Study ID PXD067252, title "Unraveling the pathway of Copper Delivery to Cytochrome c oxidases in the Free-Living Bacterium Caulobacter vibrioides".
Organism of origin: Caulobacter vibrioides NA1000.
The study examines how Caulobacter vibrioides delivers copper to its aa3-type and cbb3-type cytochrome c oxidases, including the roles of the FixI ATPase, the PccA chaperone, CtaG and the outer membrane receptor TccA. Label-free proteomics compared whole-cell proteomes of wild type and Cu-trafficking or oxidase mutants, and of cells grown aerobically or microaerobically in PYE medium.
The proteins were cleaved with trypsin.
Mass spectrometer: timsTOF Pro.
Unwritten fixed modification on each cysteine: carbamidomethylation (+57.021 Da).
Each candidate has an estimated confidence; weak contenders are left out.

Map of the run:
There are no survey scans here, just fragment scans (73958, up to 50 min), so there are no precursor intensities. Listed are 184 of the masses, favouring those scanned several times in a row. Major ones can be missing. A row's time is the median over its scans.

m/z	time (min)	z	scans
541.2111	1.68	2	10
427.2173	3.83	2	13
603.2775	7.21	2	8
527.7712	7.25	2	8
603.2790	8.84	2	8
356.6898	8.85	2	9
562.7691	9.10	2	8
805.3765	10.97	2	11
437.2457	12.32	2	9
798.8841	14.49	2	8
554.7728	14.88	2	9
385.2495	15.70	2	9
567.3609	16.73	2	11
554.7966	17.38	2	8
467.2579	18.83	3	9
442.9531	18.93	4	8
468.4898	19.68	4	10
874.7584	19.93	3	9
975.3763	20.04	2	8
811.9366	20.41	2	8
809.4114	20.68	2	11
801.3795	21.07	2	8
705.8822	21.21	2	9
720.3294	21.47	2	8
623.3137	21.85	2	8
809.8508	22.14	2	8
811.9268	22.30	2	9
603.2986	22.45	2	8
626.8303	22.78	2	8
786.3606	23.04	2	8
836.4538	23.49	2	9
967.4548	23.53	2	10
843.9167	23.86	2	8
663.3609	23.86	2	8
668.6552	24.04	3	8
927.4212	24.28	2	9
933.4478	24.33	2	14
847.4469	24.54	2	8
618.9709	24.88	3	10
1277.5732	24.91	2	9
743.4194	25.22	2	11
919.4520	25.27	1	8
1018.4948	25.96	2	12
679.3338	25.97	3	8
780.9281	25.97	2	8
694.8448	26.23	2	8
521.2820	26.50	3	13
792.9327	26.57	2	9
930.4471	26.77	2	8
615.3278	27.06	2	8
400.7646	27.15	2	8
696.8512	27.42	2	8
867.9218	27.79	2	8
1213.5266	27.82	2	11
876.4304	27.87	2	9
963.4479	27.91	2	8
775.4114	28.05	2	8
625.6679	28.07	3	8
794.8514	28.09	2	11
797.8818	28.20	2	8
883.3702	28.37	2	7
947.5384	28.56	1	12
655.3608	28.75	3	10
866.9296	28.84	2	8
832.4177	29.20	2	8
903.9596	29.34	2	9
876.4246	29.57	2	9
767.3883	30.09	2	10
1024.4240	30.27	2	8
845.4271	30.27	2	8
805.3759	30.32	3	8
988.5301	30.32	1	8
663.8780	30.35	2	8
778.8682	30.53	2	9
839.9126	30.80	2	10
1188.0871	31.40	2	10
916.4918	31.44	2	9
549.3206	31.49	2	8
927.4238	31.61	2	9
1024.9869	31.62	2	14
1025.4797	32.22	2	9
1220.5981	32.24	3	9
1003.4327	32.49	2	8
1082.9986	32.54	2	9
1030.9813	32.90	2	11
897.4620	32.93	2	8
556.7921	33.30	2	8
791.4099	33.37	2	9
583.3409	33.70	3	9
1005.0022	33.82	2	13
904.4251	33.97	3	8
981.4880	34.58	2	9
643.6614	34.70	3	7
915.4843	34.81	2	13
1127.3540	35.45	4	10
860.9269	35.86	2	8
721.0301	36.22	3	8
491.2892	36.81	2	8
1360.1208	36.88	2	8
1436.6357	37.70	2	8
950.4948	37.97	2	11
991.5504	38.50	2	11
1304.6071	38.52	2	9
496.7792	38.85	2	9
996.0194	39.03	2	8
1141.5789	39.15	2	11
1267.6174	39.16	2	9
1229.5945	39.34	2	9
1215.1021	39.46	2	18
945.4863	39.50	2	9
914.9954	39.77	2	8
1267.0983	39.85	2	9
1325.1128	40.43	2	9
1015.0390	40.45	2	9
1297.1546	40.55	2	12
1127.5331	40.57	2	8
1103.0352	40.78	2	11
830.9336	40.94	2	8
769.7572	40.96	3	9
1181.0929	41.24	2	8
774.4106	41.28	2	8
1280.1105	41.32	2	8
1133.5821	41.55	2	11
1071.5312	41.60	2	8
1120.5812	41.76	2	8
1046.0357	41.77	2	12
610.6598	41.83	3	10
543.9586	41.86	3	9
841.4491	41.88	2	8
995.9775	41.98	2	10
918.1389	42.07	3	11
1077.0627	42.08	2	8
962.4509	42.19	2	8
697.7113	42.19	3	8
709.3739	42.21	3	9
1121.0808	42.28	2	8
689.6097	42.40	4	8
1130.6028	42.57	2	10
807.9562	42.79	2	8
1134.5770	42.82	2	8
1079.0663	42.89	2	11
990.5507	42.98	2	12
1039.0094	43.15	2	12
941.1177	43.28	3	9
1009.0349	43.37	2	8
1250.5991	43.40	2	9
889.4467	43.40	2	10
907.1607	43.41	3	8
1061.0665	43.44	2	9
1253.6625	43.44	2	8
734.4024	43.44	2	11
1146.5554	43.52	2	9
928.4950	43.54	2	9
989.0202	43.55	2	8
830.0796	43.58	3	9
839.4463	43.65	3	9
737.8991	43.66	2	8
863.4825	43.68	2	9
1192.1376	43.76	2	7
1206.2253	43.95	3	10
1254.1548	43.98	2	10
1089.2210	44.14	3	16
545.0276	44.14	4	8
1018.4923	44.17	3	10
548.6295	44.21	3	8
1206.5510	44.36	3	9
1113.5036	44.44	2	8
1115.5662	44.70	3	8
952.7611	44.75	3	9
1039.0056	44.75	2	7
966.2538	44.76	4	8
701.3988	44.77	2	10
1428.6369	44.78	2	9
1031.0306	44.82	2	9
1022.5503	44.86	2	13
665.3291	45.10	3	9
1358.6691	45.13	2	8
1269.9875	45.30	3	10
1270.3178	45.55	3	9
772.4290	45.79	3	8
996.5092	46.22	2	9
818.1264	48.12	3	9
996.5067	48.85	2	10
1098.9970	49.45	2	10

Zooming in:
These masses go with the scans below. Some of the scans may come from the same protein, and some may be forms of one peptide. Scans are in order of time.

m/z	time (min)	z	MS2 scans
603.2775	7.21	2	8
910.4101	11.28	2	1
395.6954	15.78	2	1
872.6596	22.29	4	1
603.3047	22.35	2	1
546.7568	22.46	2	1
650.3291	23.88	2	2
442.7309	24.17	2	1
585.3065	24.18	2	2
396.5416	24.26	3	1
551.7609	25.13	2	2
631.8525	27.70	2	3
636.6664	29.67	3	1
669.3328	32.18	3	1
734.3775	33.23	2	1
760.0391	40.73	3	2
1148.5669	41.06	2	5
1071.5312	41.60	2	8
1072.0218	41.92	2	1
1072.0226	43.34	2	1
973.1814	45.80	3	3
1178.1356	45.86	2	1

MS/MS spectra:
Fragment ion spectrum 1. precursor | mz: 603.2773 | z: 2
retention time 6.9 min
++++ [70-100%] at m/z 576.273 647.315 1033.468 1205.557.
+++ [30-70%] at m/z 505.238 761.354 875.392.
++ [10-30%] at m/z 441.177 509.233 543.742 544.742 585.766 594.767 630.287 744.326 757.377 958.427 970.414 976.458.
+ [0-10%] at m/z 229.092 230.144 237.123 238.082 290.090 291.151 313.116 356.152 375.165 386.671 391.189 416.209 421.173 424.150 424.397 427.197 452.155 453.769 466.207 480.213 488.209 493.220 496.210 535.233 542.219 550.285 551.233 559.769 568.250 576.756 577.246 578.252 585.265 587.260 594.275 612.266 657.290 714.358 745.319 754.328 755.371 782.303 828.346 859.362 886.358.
Identified fragments: 229.092: internal NN | 391.189: y3 | 427.197: b5-18 | 480.213: y9-17(2+) | 488.209: y4-17 | 505.238: y4 | 542.219: b6-17 | 543.742: y11-18(2+) | 576.273: y5 | 594.275: precursor-18(2+) | 594.767: precursor-17(2+) | 612.266: b7-18 | 630.287: b7 | 647.315: y6 | 744.326: y7-17 | 761.354: y7 | 875.392: y8 | 958.427: y9-18 | 976.458: y9 | 1033.468: y10 | 1205.557: precursor
Best candidate: TAGTNNAANTDR 99%
Source protein: TonB-dependent outer membrane channel HutA (hutA, A0A0H3CA06)

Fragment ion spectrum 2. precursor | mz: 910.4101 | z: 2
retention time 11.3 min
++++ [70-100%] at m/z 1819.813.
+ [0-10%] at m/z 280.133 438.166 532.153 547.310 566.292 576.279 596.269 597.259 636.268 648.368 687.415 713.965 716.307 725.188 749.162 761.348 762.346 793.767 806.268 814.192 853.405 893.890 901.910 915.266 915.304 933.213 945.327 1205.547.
Identified fragments: 576.279: y5 | 597.259: b6-18 | 716.307: b7 | 761.348: y7 | 901.910: precursor-17(2+) | 1205.547: y12 | 1819.813: precursor
Best candidate: DGEGQKTAGTNNAANTDR 60%
Source protein: TonB-dependent outer membrane channel HutA (hutA, A0A0H3CA06), if the peptide is right

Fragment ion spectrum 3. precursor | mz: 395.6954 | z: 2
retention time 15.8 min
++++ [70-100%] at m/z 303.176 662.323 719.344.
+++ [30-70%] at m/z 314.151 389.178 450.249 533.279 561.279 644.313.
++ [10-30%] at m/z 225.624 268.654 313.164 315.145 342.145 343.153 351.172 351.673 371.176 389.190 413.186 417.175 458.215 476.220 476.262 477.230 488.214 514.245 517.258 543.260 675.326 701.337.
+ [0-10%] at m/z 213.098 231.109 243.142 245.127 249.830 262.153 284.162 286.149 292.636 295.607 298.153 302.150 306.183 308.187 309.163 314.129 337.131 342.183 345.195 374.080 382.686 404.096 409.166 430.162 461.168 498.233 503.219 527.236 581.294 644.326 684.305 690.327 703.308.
Identified fragments: 225.624: y4(2+) | 286.149: y3-17 | 302.150: internal T[Dehydrated]FA | 303.176: y3 | 351.172: y7-18(2+) | 417.175: internal GET[Dehydrated]F | 450.249: y4 | 488.214: b5 | 533.279: y5 | 644.313: y6-18 | 662.323: y6 | 701.337: y7-18 | 719.344: y7
Best candidate: AGET[Dehydrated]FAGR 90%
Source protein: TonB-dependent outer membrane channel HutA (hutA, A0A0H3CA06)

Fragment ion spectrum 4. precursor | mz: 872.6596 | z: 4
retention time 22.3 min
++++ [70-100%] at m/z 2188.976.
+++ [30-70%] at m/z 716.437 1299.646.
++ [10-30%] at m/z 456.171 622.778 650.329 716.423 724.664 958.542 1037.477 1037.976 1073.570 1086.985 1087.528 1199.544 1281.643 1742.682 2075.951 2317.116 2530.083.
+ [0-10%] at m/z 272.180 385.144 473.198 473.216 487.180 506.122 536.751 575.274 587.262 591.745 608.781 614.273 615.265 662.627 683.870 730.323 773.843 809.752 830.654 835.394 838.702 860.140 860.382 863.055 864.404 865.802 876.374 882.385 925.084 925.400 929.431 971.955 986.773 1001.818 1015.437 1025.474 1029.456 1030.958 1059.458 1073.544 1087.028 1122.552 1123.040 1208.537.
Identified fragments: 456.171: internal NPED | 473.216: b10(2+) | 487.180: b5 | 587.262: b12(2+) | 614.273: b13-17(2+) | 615.265: b6 | 622.778: b13(2+) | 650.329: y12(2+) | 716.437: y7 | 730.323: b22(3+) | 835.394: y16-17(2+) | 958.542: y9 | 1015.437: b30(3+) | 1029.456: b21-17(2+) | 1037.976: b21(2+) | 1059.458: b11 | 1073.570: y10 | 1087.028: y20(2+) | 1087.528: y20(2+) isotope | 1122.552: y21(2+) | 1199.544: b24-17(2+) | 1281.643: y12-18 | 1299.646: y12 | 2188.976: b22 | 2530.083: b25
Best candidate: DGEGQKTAGTNNAANTDRTTANPEDNQSNAILAK 90%
Source protein: TonB-dependent outer membrane channel HutA (hutA, A0A0H3CA06)

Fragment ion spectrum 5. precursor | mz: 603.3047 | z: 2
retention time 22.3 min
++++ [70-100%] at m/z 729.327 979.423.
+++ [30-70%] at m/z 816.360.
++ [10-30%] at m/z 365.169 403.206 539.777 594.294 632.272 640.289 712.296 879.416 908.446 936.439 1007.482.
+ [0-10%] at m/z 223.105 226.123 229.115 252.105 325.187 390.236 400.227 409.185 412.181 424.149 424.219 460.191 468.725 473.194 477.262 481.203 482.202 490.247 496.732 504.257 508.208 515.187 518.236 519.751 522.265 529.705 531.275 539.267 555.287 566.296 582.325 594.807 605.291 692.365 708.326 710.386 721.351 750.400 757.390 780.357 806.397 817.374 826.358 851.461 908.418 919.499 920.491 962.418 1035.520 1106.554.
Identified fragments: 365.169: y6(2+) | 390.236: b3 | 403.206: y3 | 477.262: b4 | 481.203: y8-18(2+) | 518.236: y4 | 594.294: precursor-18(2+) | 632.272: y5 | 712.296: y6-17 | 729.327: y6 | 816.360: y7 | 979.423: y8
Best candidate: LIYSPNDNNR 90%
Source protein: TonB-dependent outer membrane channel HutA (hutA, A0A0H3CA06)

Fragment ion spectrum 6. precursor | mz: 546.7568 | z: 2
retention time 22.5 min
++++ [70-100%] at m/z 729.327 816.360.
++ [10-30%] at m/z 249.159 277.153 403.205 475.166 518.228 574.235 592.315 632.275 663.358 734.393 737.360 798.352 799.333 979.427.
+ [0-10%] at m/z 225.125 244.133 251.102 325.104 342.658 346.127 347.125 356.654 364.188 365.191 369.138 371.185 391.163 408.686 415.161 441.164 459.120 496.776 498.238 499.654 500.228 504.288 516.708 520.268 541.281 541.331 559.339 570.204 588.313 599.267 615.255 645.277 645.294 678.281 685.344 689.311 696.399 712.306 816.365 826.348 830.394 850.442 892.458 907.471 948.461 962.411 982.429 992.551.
Compared with scan 5, this peptide measures about 113.10 Da lighter. The peaks in common include scan 5's y3, y4, y5, y6, y7 and y8.
Identified fragments: 249.159: a2 | 251.102: y4-17(2+) | 277.153: b2 | 356.654: y6-17(2+) | 364.188: b3 | 403.205: y3 | 408.686: y7(2+) | 500.228: y4-18 | 518.228: y4 | 615.255: y5-17 | 632.275: y5 | 712.306: y6-17 | 729.327: y6 | 798.352: y7-18 | 799.333: y7-17 | 816.360: y7 | 962.411: y8-17 | 979.427: y8
Best candidate: IYSPNDNNR 99%
Source protein: TonB-dependent outer membrane channel HutA (hutA, A0A0H3CA06)

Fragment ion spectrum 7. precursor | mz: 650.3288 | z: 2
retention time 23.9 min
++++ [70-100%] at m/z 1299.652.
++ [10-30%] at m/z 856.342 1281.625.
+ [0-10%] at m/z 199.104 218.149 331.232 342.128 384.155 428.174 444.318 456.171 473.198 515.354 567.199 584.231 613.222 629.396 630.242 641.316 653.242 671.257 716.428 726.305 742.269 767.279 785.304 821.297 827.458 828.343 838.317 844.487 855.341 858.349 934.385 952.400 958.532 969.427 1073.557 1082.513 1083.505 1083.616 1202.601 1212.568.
Compared with scan 4, this peptide measures about 2187.97 Da lighter. Recurring here: scan 4's y7, y9 and y10.
Identified fragments: 218.149: y2 | 331.232: y3 | 342.128: b3 | 428.174: a4 | 444.318: y4 | 456.171: b4 | 515.354: y5 | 567.199: b5-17 | 584.231: b5 | 629.396: y6 | 671.257: b6 | 716.428: y7 | 785.304: b7 | 827.458: y8-17 | 828.343: a8 | 844.487: y8 | 856.342: b8 | 952.400: b9-17 | 958.532: y9 | 969.427: b9 | 1073.557: y10 | 1082.513: b10 | 1202.601: y11 | 1299.652: precursor
Best candidate: PEDNQSNAILAK 99%
Source protein: TonB-dependent outer membrane channel HutA (hutA, A0A0H3CA06)

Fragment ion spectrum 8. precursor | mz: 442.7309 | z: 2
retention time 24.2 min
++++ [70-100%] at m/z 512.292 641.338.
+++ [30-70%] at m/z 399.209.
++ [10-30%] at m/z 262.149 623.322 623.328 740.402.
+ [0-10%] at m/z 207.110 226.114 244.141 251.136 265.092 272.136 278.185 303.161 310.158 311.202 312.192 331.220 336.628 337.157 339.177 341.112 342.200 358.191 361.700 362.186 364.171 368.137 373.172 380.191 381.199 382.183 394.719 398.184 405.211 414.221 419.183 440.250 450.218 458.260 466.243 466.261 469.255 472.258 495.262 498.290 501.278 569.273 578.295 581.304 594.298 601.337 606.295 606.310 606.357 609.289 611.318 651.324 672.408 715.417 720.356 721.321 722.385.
Identified fragments: 226.114: b3-18 | 244.141: y2-18 | 262.149: y2 | 342.200: internal VEL | 361.700: y6-18(2+) | 373.172: b4 | 380.191: internal ELH | 381.199: y3-18 | 382.183: y3-17 | 399.209: y3 | 405.211: y7-18(2+) | 414.221: y7(2+) | 495.262: y4-17 | 512.292: y4 | 623.328: y5-18 | 641.338: y5 | 722.385: y6-18 | 740.402: y6
Best candidate: GSVELHSR 99%
Source protein: TonB-dependent outer membrane channel HutA (hutA, A0A0H3CA06)

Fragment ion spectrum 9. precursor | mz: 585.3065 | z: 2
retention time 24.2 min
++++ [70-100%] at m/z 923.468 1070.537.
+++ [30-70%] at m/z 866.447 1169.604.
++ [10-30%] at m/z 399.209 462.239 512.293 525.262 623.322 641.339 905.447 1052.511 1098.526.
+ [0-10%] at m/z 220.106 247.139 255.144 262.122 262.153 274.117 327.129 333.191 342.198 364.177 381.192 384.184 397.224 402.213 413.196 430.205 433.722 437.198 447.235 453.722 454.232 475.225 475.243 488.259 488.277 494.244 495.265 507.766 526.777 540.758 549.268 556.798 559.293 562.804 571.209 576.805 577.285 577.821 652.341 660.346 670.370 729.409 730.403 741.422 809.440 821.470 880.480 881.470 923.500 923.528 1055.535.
Relative to scan 8, the neutral mass is about 285.15 Da heavier. The peaks in common include scan 8's y2, y3, y4 and y5.
Identified fragments: 262.153: y2 | 399.209: y3 | 402.213: a5 | 430.205: b5 | 433.722: y8(2+) | 453.722: y9-17(2+) | 462.239: y9(2+) | 495.265: y4-17 | 512.293: y4 | 623.322: y5-18 | 641.339: y5 | 809.440: y7 | 866.447: y8 | 905.447: y9-18 | 923.468: y9 | 1052.511: y10-18 | 1070.537: y10 | 1169.604: precursor
Best candidate: VFGGS[Dehydrated]VELHSR 80%; VFGGSVE[Dehydrated]LHSR 10%
The site of the modification is ambiguous.
Source protein: TonB-dependent outer membrane channel HutA (hutA, A0A0H3CA06)

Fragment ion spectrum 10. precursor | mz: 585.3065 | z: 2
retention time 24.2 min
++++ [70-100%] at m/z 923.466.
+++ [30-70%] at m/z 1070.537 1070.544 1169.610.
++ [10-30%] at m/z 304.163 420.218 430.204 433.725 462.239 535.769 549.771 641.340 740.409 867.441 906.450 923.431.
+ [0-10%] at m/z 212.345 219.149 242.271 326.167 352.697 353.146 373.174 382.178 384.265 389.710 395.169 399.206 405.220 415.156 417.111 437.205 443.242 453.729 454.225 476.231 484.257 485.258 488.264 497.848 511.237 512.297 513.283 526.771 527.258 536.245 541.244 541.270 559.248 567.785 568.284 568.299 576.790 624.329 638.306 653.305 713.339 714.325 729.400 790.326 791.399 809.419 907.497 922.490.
Relative to scan 8, this peptide measures about 285.15 Da heavier. The peaks in common include that scan's y3, y4, y5 and y6.
Identified fragments: 219.149: a2 | 304.163: b3 | 382.178: y3-17 | 399.206: y3 | 405.220: y7(2+) | 430.204: b5 | 433.725: y8(2+) | 453.729: y9-17(2+) | 462.239: y9(2+) | 512.297: y4 | 526.771: y10-18(2+) | 527.258: y10-17(2+) | 535.769: y10(2+) | 576.790: precursor-17(2+) | 641.340: y5 | 740.409: y6 | 809.419: y7 | 906.450: y9-17 | 923.466: y9 | 1070.537: y10 | 1169.610: precursor
Best candidate: VFGGS[Dehydrated]VELHSR 90%
Source protein: TonB-dependent outer membrane channel HutA (hutA, A0A0H3CA06)

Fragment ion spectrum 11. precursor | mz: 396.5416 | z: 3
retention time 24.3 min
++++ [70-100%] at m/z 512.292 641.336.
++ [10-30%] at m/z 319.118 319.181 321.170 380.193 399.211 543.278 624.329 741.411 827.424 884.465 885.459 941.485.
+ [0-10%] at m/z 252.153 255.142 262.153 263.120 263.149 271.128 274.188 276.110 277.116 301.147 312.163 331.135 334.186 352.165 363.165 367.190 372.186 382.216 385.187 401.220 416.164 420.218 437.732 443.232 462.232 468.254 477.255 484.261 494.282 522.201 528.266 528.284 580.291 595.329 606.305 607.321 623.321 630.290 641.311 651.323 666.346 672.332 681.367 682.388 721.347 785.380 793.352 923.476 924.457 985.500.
Compared with scan 10, the neutral mass is about 18.00 Da heavier. The peaks in common include scan 10's y3, y4 and y5. Moved by the same mass: that scan's y7 to 827.424, y9 to 941.485.
Identified fragments: 262.153: y2 | 312.163: y5-18(2+) | 321.170: y5(2+) | 380.193: internal ELH | 399.211: y3 | 462.232: y9-18(2+) | 494.282: y4-18 | 512.292: y4 | 623.321: y5-18 | 641.336: y5 | 827.424: y7 | 884.465: y8 | 923.476: y9-18 | 924.457: y9-17 | 941.485: y9
Best candidate: VFGGSVELHSR 99%
Source protein: TonB-dependent outer membrane channel HutA (hutA, A0A0H3CA06)

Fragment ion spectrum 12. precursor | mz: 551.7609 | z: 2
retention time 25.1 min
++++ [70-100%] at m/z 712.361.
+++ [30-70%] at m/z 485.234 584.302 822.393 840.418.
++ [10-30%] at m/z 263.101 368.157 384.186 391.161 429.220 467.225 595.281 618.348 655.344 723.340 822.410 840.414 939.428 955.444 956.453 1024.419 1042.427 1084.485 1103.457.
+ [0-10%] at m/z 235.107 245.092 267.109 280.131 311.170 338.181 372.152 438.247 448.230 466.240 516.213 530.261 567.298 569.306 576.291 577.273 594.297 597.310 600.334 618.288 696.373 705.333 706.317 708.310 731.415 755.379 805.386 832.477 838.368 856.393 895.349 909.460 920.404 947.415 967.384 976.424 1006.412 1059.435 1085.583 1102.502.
Identified fragments: 235.107: a2 | 245.092: b2-18 | 263.101: b2 | 267.109: internal HE | 338.181: internal VTH | 368.157: internal THE | 372.152: internal DQGA | 384.186: y3 | 391.161: b3 | 467.225: y4-18 | 485.234: y4 | 584.302: y5 | 618.288: b6 | 655.344: y6 | 712.361: y7 | 822.410: y8-18 | 840.418: y8 | 856.393: b8 | 955.444: y9
Best candidate: FDQGAVTHEV 99%
Source protein: TonB-dependent outer membrane channel HutA (hutA, A0A0H3CA06)

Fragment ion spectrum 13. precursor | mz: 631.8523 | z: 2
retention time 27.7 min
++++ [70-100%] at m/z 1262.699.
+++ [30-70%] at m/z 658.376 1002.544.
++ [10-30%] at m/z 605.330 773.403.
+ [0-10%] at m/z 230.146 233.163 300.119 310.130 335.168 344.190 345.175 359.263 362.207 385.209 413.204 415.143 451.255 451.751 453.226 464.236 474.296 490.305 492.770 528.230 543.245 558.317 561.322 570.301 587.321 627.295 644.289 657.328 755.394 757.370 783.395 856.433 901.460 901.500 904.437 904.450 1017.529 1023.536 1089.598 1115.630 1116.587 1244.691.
Identified fragments: 233.163: a2 | 300.119: internal DPS | 345.175: internal TKD | 359.263: y3 | 362.207: b3 | 413.204: internal PSDI | 415.143: internal DPSD | 451.255: y8(2+) | 474.296: y4 | 490.305: b4 | 492.770: y9-18(2+) | 558.317: y10(2+) | 561.322: y5 | 587.321: b5-18 | 605.330: b5 | 658.376: y6 | 755.394: y7-18 | 773.403: y7 | 901.500: y8 | 904.437: b8 | 1002.544: y9 | 1017.529: b9 | 1115.630: y10 | 1116.587: b10 | 1262.699: precursor
Best candidate: FITKDPSDIVK 99%
Source protein: TonB-dependent outer membrane channel HutA (hutA, A0A0H3CA06)

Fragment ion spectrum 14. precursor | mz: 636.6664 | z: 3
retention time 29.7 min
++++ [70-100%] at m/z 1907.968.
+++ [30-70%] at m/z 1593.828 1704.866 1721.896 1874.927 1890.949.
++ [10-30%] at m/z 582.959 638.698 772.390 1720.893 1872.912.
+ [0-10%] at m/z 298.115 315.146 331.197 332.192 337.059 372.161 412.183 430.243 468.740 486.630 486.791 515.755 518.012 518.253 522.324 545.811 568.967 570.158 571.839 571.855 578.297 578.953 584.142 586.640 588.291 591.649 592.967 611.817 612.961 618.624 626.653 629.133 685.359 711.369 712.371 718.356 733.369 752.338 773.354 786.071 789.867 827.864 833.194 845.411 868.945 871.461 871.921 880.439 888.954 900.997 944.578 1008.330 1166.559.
Identified fragments: 298.115: b2-17 | 315.146: b2 | 332.192: y3 | 372.161: b3 | 518.253: y5 | 712.371: y12(2+) | 845.411: b7-17 | 1593.828: y14 | 1704.866: y15-17 | 1721.896: y15 | 1907.968: precursor
Best candidate: WQGLLTYTRRDGEGQK 90%
Source protein: TonB-dependent outer membrane channel HutA (hutA, A0A0H3CA06)

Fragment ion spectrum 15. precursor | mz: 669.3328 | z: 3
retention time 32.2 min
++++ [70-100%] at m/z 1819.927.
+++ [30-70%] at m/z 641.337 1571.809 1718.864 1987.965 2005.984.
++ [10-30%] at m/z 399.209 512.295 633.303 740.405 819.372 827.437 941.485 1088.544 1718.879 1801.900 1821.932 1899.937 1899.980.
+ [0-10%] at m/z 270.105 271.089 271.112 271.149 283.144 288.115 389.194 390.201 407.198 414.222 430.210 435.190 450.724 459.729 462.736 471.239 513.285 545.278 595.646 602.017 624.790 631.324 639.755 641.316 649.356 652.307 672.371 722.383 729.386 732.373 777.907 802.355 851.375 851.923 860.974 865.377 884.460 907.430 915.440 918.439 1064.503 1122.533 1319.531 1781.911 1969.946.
Compared with scan 11, this peptide measures about 818.37 Da heavier. Recurring here: scan 11's y3, y4, y5, y7, y8 and y9.
Identified fragments: 270.105: b3-18 | 271.149: internal NR | 288.115: b3 | 399.209: y3 | 414.222: y7(2+) | 435.190: b4 | 450.724: b8-18(2+) | 459.729: b8(2+) | 462.736: y9-17(2+) | 471.239: y9(2+) | 512.295: y4 | 624.790: b12-18(2+) | 641.337: y5 | 672.371: y12(2+) | 722.383: y6-18 | 729.386: y13(2+) | 740.405: y6 | 777.907: y14-17(2+) | 802.355: b7-17 | 819.372: b7 | 827.437: y7 | 884.460: y8 | 907.430: b17-18(2+) | 918.439: b8 | 941.485: y9 | 1088.544: y10 | 1122.533: b10 | 1571.809: y14 | 1718.879: y15 | 1801.900: y16-18 | 1819.927: y16 | 2005.984: precursor
Best candidate: DATFNNRVFGGSVELHSR 99%
Source protein: TonB-dependent outer membrane channel HutA (hutA, A0A0H3CA06)

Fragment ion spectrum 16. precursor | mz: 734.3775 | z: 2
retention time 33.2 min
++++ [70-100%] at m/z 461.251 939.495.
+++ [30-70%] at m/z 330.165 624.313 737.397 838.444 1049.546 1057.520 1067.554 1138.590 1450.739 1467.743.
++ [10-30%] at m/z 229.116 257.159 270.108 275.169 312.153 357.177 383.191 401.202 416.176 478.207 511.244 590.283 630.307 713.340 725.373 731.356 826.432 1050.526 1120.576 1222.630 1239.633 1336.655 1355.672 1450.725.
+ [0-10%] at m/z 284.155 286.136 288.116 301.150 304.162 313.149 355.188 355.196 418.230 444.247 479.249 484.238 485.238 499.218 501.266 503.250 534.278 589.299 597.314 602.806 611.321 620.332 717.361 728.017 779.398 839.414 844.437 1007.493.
Identified fragments: 229.116: b2 | 257.159: y2-18 | 270.108: internal DTA-18 | 275.169: y2 | 288.116: internal DTA | 301.150: internal TAQ | 312.153: b3-18 | 330.165: b3 | 383.191: b4-18 | 401.202: b4 | 416.176: internal DTAQ | 444.247: internal QTTL | 461.251: y3 | 478.207: internal YWQ | 479.249: internal TTLY | 511.244: b5-18 | 534.278: y8(2+) | 611.321: y10-18(2+) | 624.313: y4 | 630.307: b6 | 713.340: b7-18 | 725.373: precursor-18(2+) | 731.356: b7 | 737.397: y5 | 826.432: b8-18 | 838.444: y6 | 844.437: b8 | 939.495: y7 | 1007.493: b9 | 1049.546: y8-18 | 1050.526: y8-17 | 1067.554: y8 | 1120.576: y9-18 | 1138.590: y9 | 1239.633: y10 | 1336.655: y11-18 | 1467.743: precursor
Best candidate: IDTAQTTLYWQK 99%
Source protein: TonB-dependent outer membrane channel HutA (hutA, A0A0H3CA06)

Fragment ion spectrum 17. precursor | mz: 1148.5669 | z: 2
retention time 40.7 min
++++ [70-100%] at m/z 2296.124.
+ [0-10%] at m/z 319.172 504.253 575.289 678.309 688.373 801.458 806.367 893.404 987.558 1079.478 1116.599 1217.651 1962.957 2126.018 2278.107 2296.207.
Identified fragments: 319.172: y3 | 504.253: y5 | 575.289: y6 | 678.309: b7 | 688.373: y7 | 801.458: y8 | 806.367: b8 | 893.404: b9 | 987.558: y10 | 1079.478: b10 | 1116.599: y11 | 1217.651: y12 | 1962.957: y19 | 2126.018: y20 | 2296.124: precursor
Best candidate: IGYASADQSWTESVLLAGQSGR 99%
Source protein: TonB-dependent outer membrane channel HutA (hutA, A0A0H3CA06)

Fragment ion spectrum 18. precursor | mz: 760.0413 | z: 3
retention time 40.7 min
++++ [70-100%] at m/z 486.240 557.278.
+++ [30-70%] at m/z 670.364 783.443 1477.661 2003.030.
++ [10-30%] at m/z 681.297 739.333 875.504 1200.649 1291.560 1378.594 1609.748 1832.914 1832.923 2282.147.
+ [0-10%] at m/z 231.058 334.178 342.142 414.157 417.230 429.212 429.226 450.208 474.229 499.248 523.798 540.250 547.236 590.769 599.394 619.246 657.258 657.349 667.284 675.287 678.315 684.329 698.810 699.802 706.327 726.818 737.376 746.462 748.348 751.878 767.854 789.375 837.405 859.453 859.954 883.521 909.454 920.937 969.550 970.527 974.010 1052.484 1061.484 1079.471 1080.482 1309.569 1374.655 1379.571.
Identified fragments: 334.178: b3 | 429.226: y4 | 474.229: b5-18 | 486.240: y5 | 540.250: y6-17 | 557.278: y6 | 670.364: y7 | 678.315: b7 | 783.443: y8 | 969.550: y10 | 1061.484: b10-18 | 1079.471: b10 | 1291.560: b12-18 | 1309.569: b12 | 1378.594: b13-18 | 1379.571: b13-17 | 1477.661: b14-18
Best candidate: IGYASADQSWTESVLLAGQS[Dehydrated]GR 35%
Source protein: TonB-dependent outer membrane channel HutA (hutA, A0A0H3CA06), if the peptide is right

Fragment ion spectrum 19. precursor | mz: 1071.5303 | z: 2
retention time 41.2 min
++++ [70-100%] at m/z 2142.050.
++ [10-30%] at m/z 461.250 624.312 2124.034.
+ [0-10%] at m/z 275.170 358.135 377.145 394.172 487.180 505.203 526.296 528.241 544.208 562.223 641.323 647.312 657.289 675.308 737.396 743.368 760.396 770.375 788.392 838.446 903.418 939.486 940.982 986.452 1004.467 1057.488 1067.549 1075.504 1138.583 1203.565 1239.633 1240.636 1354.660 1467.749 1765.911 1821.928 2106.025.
Against scan 16, this peptide measures about 674.31 Da heavier. Recurring here: scan 16's y3, y4, y5, y6, y7, y8, y9 and y10. Shifted by that mass: scan 16's b2 to 903.418 (b9 here), b3 to 1004.467 (b10 here), b4 to 1075.504 (b11 here).
Identified fragments: 275.170: y2 | 358.135: internal DGGQ | 377.145: b4 | 461.250: y3 | 505.203: b5 | 544.208: b6-18 | 562.223: b6 | 624.312: y4 | 647.312: a7 | 675.308: b7 | 737.396: y5 | 760.396: a8 | 770.375: b8-18 | 788.392: b8 | 838.446: y6 | 903.418: b9 | 939.486: y7 | 986.452: b10-18 | 1004.467: b10 | 1057.488: b11-18 | 1067.549: y8 | 1075.504: b11 | 1138.583: y9 | 1203.565: b12 | 1239.633: y10 | 1354.660: y11 | 1467.749: y12 | 1765.911: y15 | 2142.050: precursor
Best candidate: FDGGQGLIDTAQTTLYWQK 99%
Source protein: TonB-dependent outer membrane channel HutA (hutA, A0A0H3CA06)

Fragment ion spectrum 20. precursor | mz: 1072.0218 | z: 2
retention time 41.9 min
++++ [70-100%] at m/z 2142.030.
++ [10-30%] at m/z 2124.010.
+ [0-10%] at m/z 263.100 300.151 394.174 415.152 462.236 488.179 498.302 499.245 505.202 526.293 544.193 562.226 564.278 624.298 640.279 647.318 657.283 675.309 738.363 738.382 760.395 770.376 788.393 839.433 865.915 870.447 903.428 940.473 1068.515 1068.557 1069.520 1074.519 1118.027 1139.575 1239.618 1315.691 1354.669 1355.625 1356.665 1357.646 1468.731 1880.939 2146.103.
Compared with scan 19, the neutral mass is about 0.98 Da heavier. Recurring here: scan 19's b5, b6, b7, b8 and b9. Moved by the same mass: scan 19's y3 to 462.236, y5 to 738.382, y6 to 839.433, y7 to 940.473, y8 to 1068.515.
Identified fragments: 263.100: b2 | 462.236: y3 | 488.179: b5-17 | 505.202: b5 | 562.226: b6 | 564.278: internal TLYW | 647.318: a7 | 675.309: b7 | 738.382: y5 | 760.395: a8 | 770.376: b8-18 | 788.393: b8 | 839.433: y6 | 903.428: b9 | 940.473: y7 | 1068.515: y8 | 1139.575: y9 | 1355.625: y11 | 1468.731: y12 | 1880.939: y17
Best candidate: FDGGQGLIDTAQTTLYWQ[Deamidated]K 95%
Source protein: TonB-dependent outer membrane channel HutA (hutA, A0A0H3CA06)

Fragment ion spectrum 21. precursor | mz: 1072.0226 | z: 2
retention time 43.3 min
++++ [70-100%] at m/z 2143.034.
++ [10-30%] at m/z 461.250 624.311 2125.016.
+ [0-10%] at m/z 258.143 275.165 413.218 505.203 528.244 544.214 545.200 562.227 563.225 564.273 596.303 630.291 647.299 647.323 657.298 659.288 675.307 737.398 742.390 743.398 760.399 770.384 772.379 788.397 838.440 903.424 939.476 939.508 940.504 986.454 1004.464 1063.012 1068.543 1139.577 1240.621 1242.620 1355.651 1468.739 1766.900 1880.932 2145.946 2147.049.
Same precursor as scan 20. A modification may sit on another residue here, which would move the fragments between the two sites. Recurring here: scan 20's b6, b7, b8, b9, y9, y11, y12 and y17.
Identified fragments: 258.143: y2-17 | 461.250: y3 | 505.203: b5 | 544.214: b6-18 | 545.200: b6-17 | 562.227: b6 | 624.311: y4 | 657.298: b7-18 | 675.307: b7 | 737.398: y5 | 760.399: a8 | 770.384: b8-18 | 788.397: b8 | 838.440: y6 | 903.424: b9 | 939.508: y7 | 986.454: b10-18 | 1004.464: b10 | 1063.012: precursor-18(2+) | 1068.543: y8 | 1139.577: y9 | 1240.621: y10 | 1355.651: y11 | 1468.739: y12 | 1766.900: y15 | 1880.932: y17 | 2143.034: precursor
Best candidate: FDGGQGLIDTAQ[Deamidated]TTLYWQK 98%
Source protein: TonB-dependent outer membrane channel HutA (hutA, A0A0H3CA06)

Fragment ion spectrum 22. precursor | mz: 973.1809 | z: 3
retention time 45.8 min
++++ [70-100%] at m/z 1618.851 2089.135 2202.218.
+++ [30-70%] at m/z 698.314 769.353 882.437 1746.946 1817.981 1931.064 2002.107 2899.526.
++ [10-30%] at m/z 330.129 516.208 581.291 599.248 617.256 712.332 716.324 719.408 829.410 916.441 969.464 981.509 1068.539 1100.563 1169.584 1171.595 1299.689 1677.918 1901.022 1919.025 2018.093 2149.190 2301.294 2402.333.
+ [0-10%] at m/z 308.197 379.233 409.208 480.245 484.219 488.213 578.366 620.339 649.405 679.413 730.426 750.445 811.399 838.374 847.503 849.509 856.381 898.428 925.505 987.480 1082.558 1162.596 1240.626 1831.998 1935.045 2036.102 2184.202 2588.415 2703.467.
Identified fragments: 308.197: internal PPL | 330.129: b3 | 379.233: internal PPLA | 409.208: y3 | 480.245: y4 | 488.213: a4 | 516.208: b4 | 581.291: y5 | 599.248: b5-18 | 617.256: b5 | 698.314: b6-18 | 712.332: y6 | 716.324: b6 | 769.353: y7 | 811.399: b7-18 | 829.410: b7 | 882.437: y8 | 898.428: b8-18 | 916.441: b8 | 925.505: b18(2+) | 969.464: b9-18 | 981.509: y9 | 987.480: b9 | 1068.539: y10 | 1082.558: b10-18 | 1100.563: b10 | 1169.584: y11 | 1171.595: b11 | 1240.626: y12 | 1299.689: b12 | 1618.851: y16 | 1677.918: b16 | 1746.946: y17 | 1817.981: y18 | 1831.998: b18-18 | 1919.025: b19-18 | 1931.064: y19 | 2002.107: y20 | 2018.093: b20-18 | 2036.102: b20 | 2089.135: y21 | 2149.190: b21 | 2184.202: y22-18 | 2202.218: y22 | 2301.294: y23 | 2402.333: y24 | 2588.415: y25
Best candidate: DVDWTVLSAIAKPPLAATSVIGMTAFDK 99%
Source protein: TonB-dependent outer membrane channel HutA (hutA, A0A0H3CA06)

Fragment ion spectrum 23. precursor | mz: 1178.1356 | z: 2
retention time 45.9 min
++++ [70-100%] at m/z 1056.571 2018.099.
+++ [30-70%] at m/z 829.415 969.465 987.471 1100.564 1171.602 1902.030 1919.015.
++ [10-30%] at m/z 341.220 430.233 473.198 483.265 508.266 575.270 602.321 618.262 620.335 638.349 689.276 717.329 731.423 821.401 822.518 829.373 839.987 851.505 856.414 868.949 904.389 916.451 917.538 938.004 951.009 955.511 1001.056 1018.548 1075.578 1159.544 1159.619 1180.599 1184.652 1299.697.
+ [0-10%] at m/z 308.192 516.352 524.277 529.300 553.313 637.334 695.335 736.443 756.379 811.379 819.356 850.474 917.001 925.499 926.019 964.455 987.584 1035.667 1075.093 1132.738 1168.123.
Relative to scan 22, the neutral mass is about 562.26 Da lighter. The peaks in common include scan 22's b7, b8, b9, b10, b11, b12 and b18(2+). Moved by the same mass: that scan's y16 to 1056.571 (y11 here).
Identified fragments: 829.415: b7 | 916.451: b8 | 917.001: b18-17(2+) | 925.499: b18(2+) | 969.465: b9-18 | 987.471: b9 | 1018.548: b20(2+) | 1056.571: y11 | 1075.093: b21(2+) | 1100.564: b10 | 1171.602: b11 | 1184.652: y12 | 1299.697: b12 | 1919.015: b19-18 | 2018.099: b20-18
Best candidate: DVDWTVLSAIAKPPLAATSVIGM 90%
Source protein: TonB-dependent outer membrane channel HutA (hutA, A0A0H3CA06)

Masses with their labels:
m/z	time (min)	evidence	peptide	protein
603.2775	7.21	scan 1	TAGTNNAANTDR	hutA
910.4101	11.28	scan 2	DGEGQKTAGTNNAANTDR (uncertain)	hutA, if the peptide is right
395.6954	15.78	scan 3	AGET[Dehydrated]FAGR	hutA
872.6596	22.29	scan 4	DGEGQKTAGTNNAANTDRTTANPEDNQSNAILAK	hutA
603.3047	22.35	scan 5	LIYSPNDNNR	hutA
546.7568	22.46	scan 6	IYSPNDNNR	hutA
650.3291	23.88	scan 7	PEDNQSNAILAK	hutA
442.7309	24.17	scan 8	GSVELHSR	hutA
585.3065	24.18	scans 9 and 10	VFGGS[Dehydrated]VELHSR	hutA
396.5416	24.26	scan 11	VFGGSVELHSR	hutA
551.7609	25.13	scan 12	FDQGAVTHEV	hutA
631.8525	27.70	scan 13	FITKDPSDIVK	hutA
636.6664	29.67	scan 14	WQGLLTYTRRDGEGQK	hutA
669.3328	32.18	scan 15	DATFNNRVFGGSVELHSR	hutA
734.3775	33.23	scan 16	IDTAQTTLYWQK	hutA
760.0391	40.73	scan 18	IGYASADQSWTESVLLAGQS[Dehydrated]GR (only a guess)	hutA, if the peptide is right
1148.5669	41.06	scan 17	IGYASADQSWTESVLLAGQSGR	hutA
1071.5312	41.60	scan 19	FDGGQGLIDTAQTTLYWQK	hutA
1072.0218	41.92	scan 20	FDGGQGLIDTAQTTLYWQ[Deamidated]K	hutA
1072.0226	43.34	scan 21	FDGGQGLIDTAQ[Deamidated]TTLYWQK	hutA
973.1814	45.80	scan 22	DVDWTVLSAIAKPPLAATSVIGMTAFDK	hutA
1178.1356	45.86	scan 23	DVDWTVLSAIAKPPLAATSVIGM	hutA

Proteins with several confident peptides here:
- Scans 1, 3, 4, 5, 6, 7, 8, 9, 10, 11, 12, 13, 14, 15, 16, 17, 19, 20, 21, 22 and 23: 17 peptides of TonB-dependent outer membrane channel HutA (hutA, A0A0H3CA06). These scans cover residues 173-191, 194-269, 280-307, 319-337 and 357-384 of its 733 residues. Scans 2 and 18 may belong here too.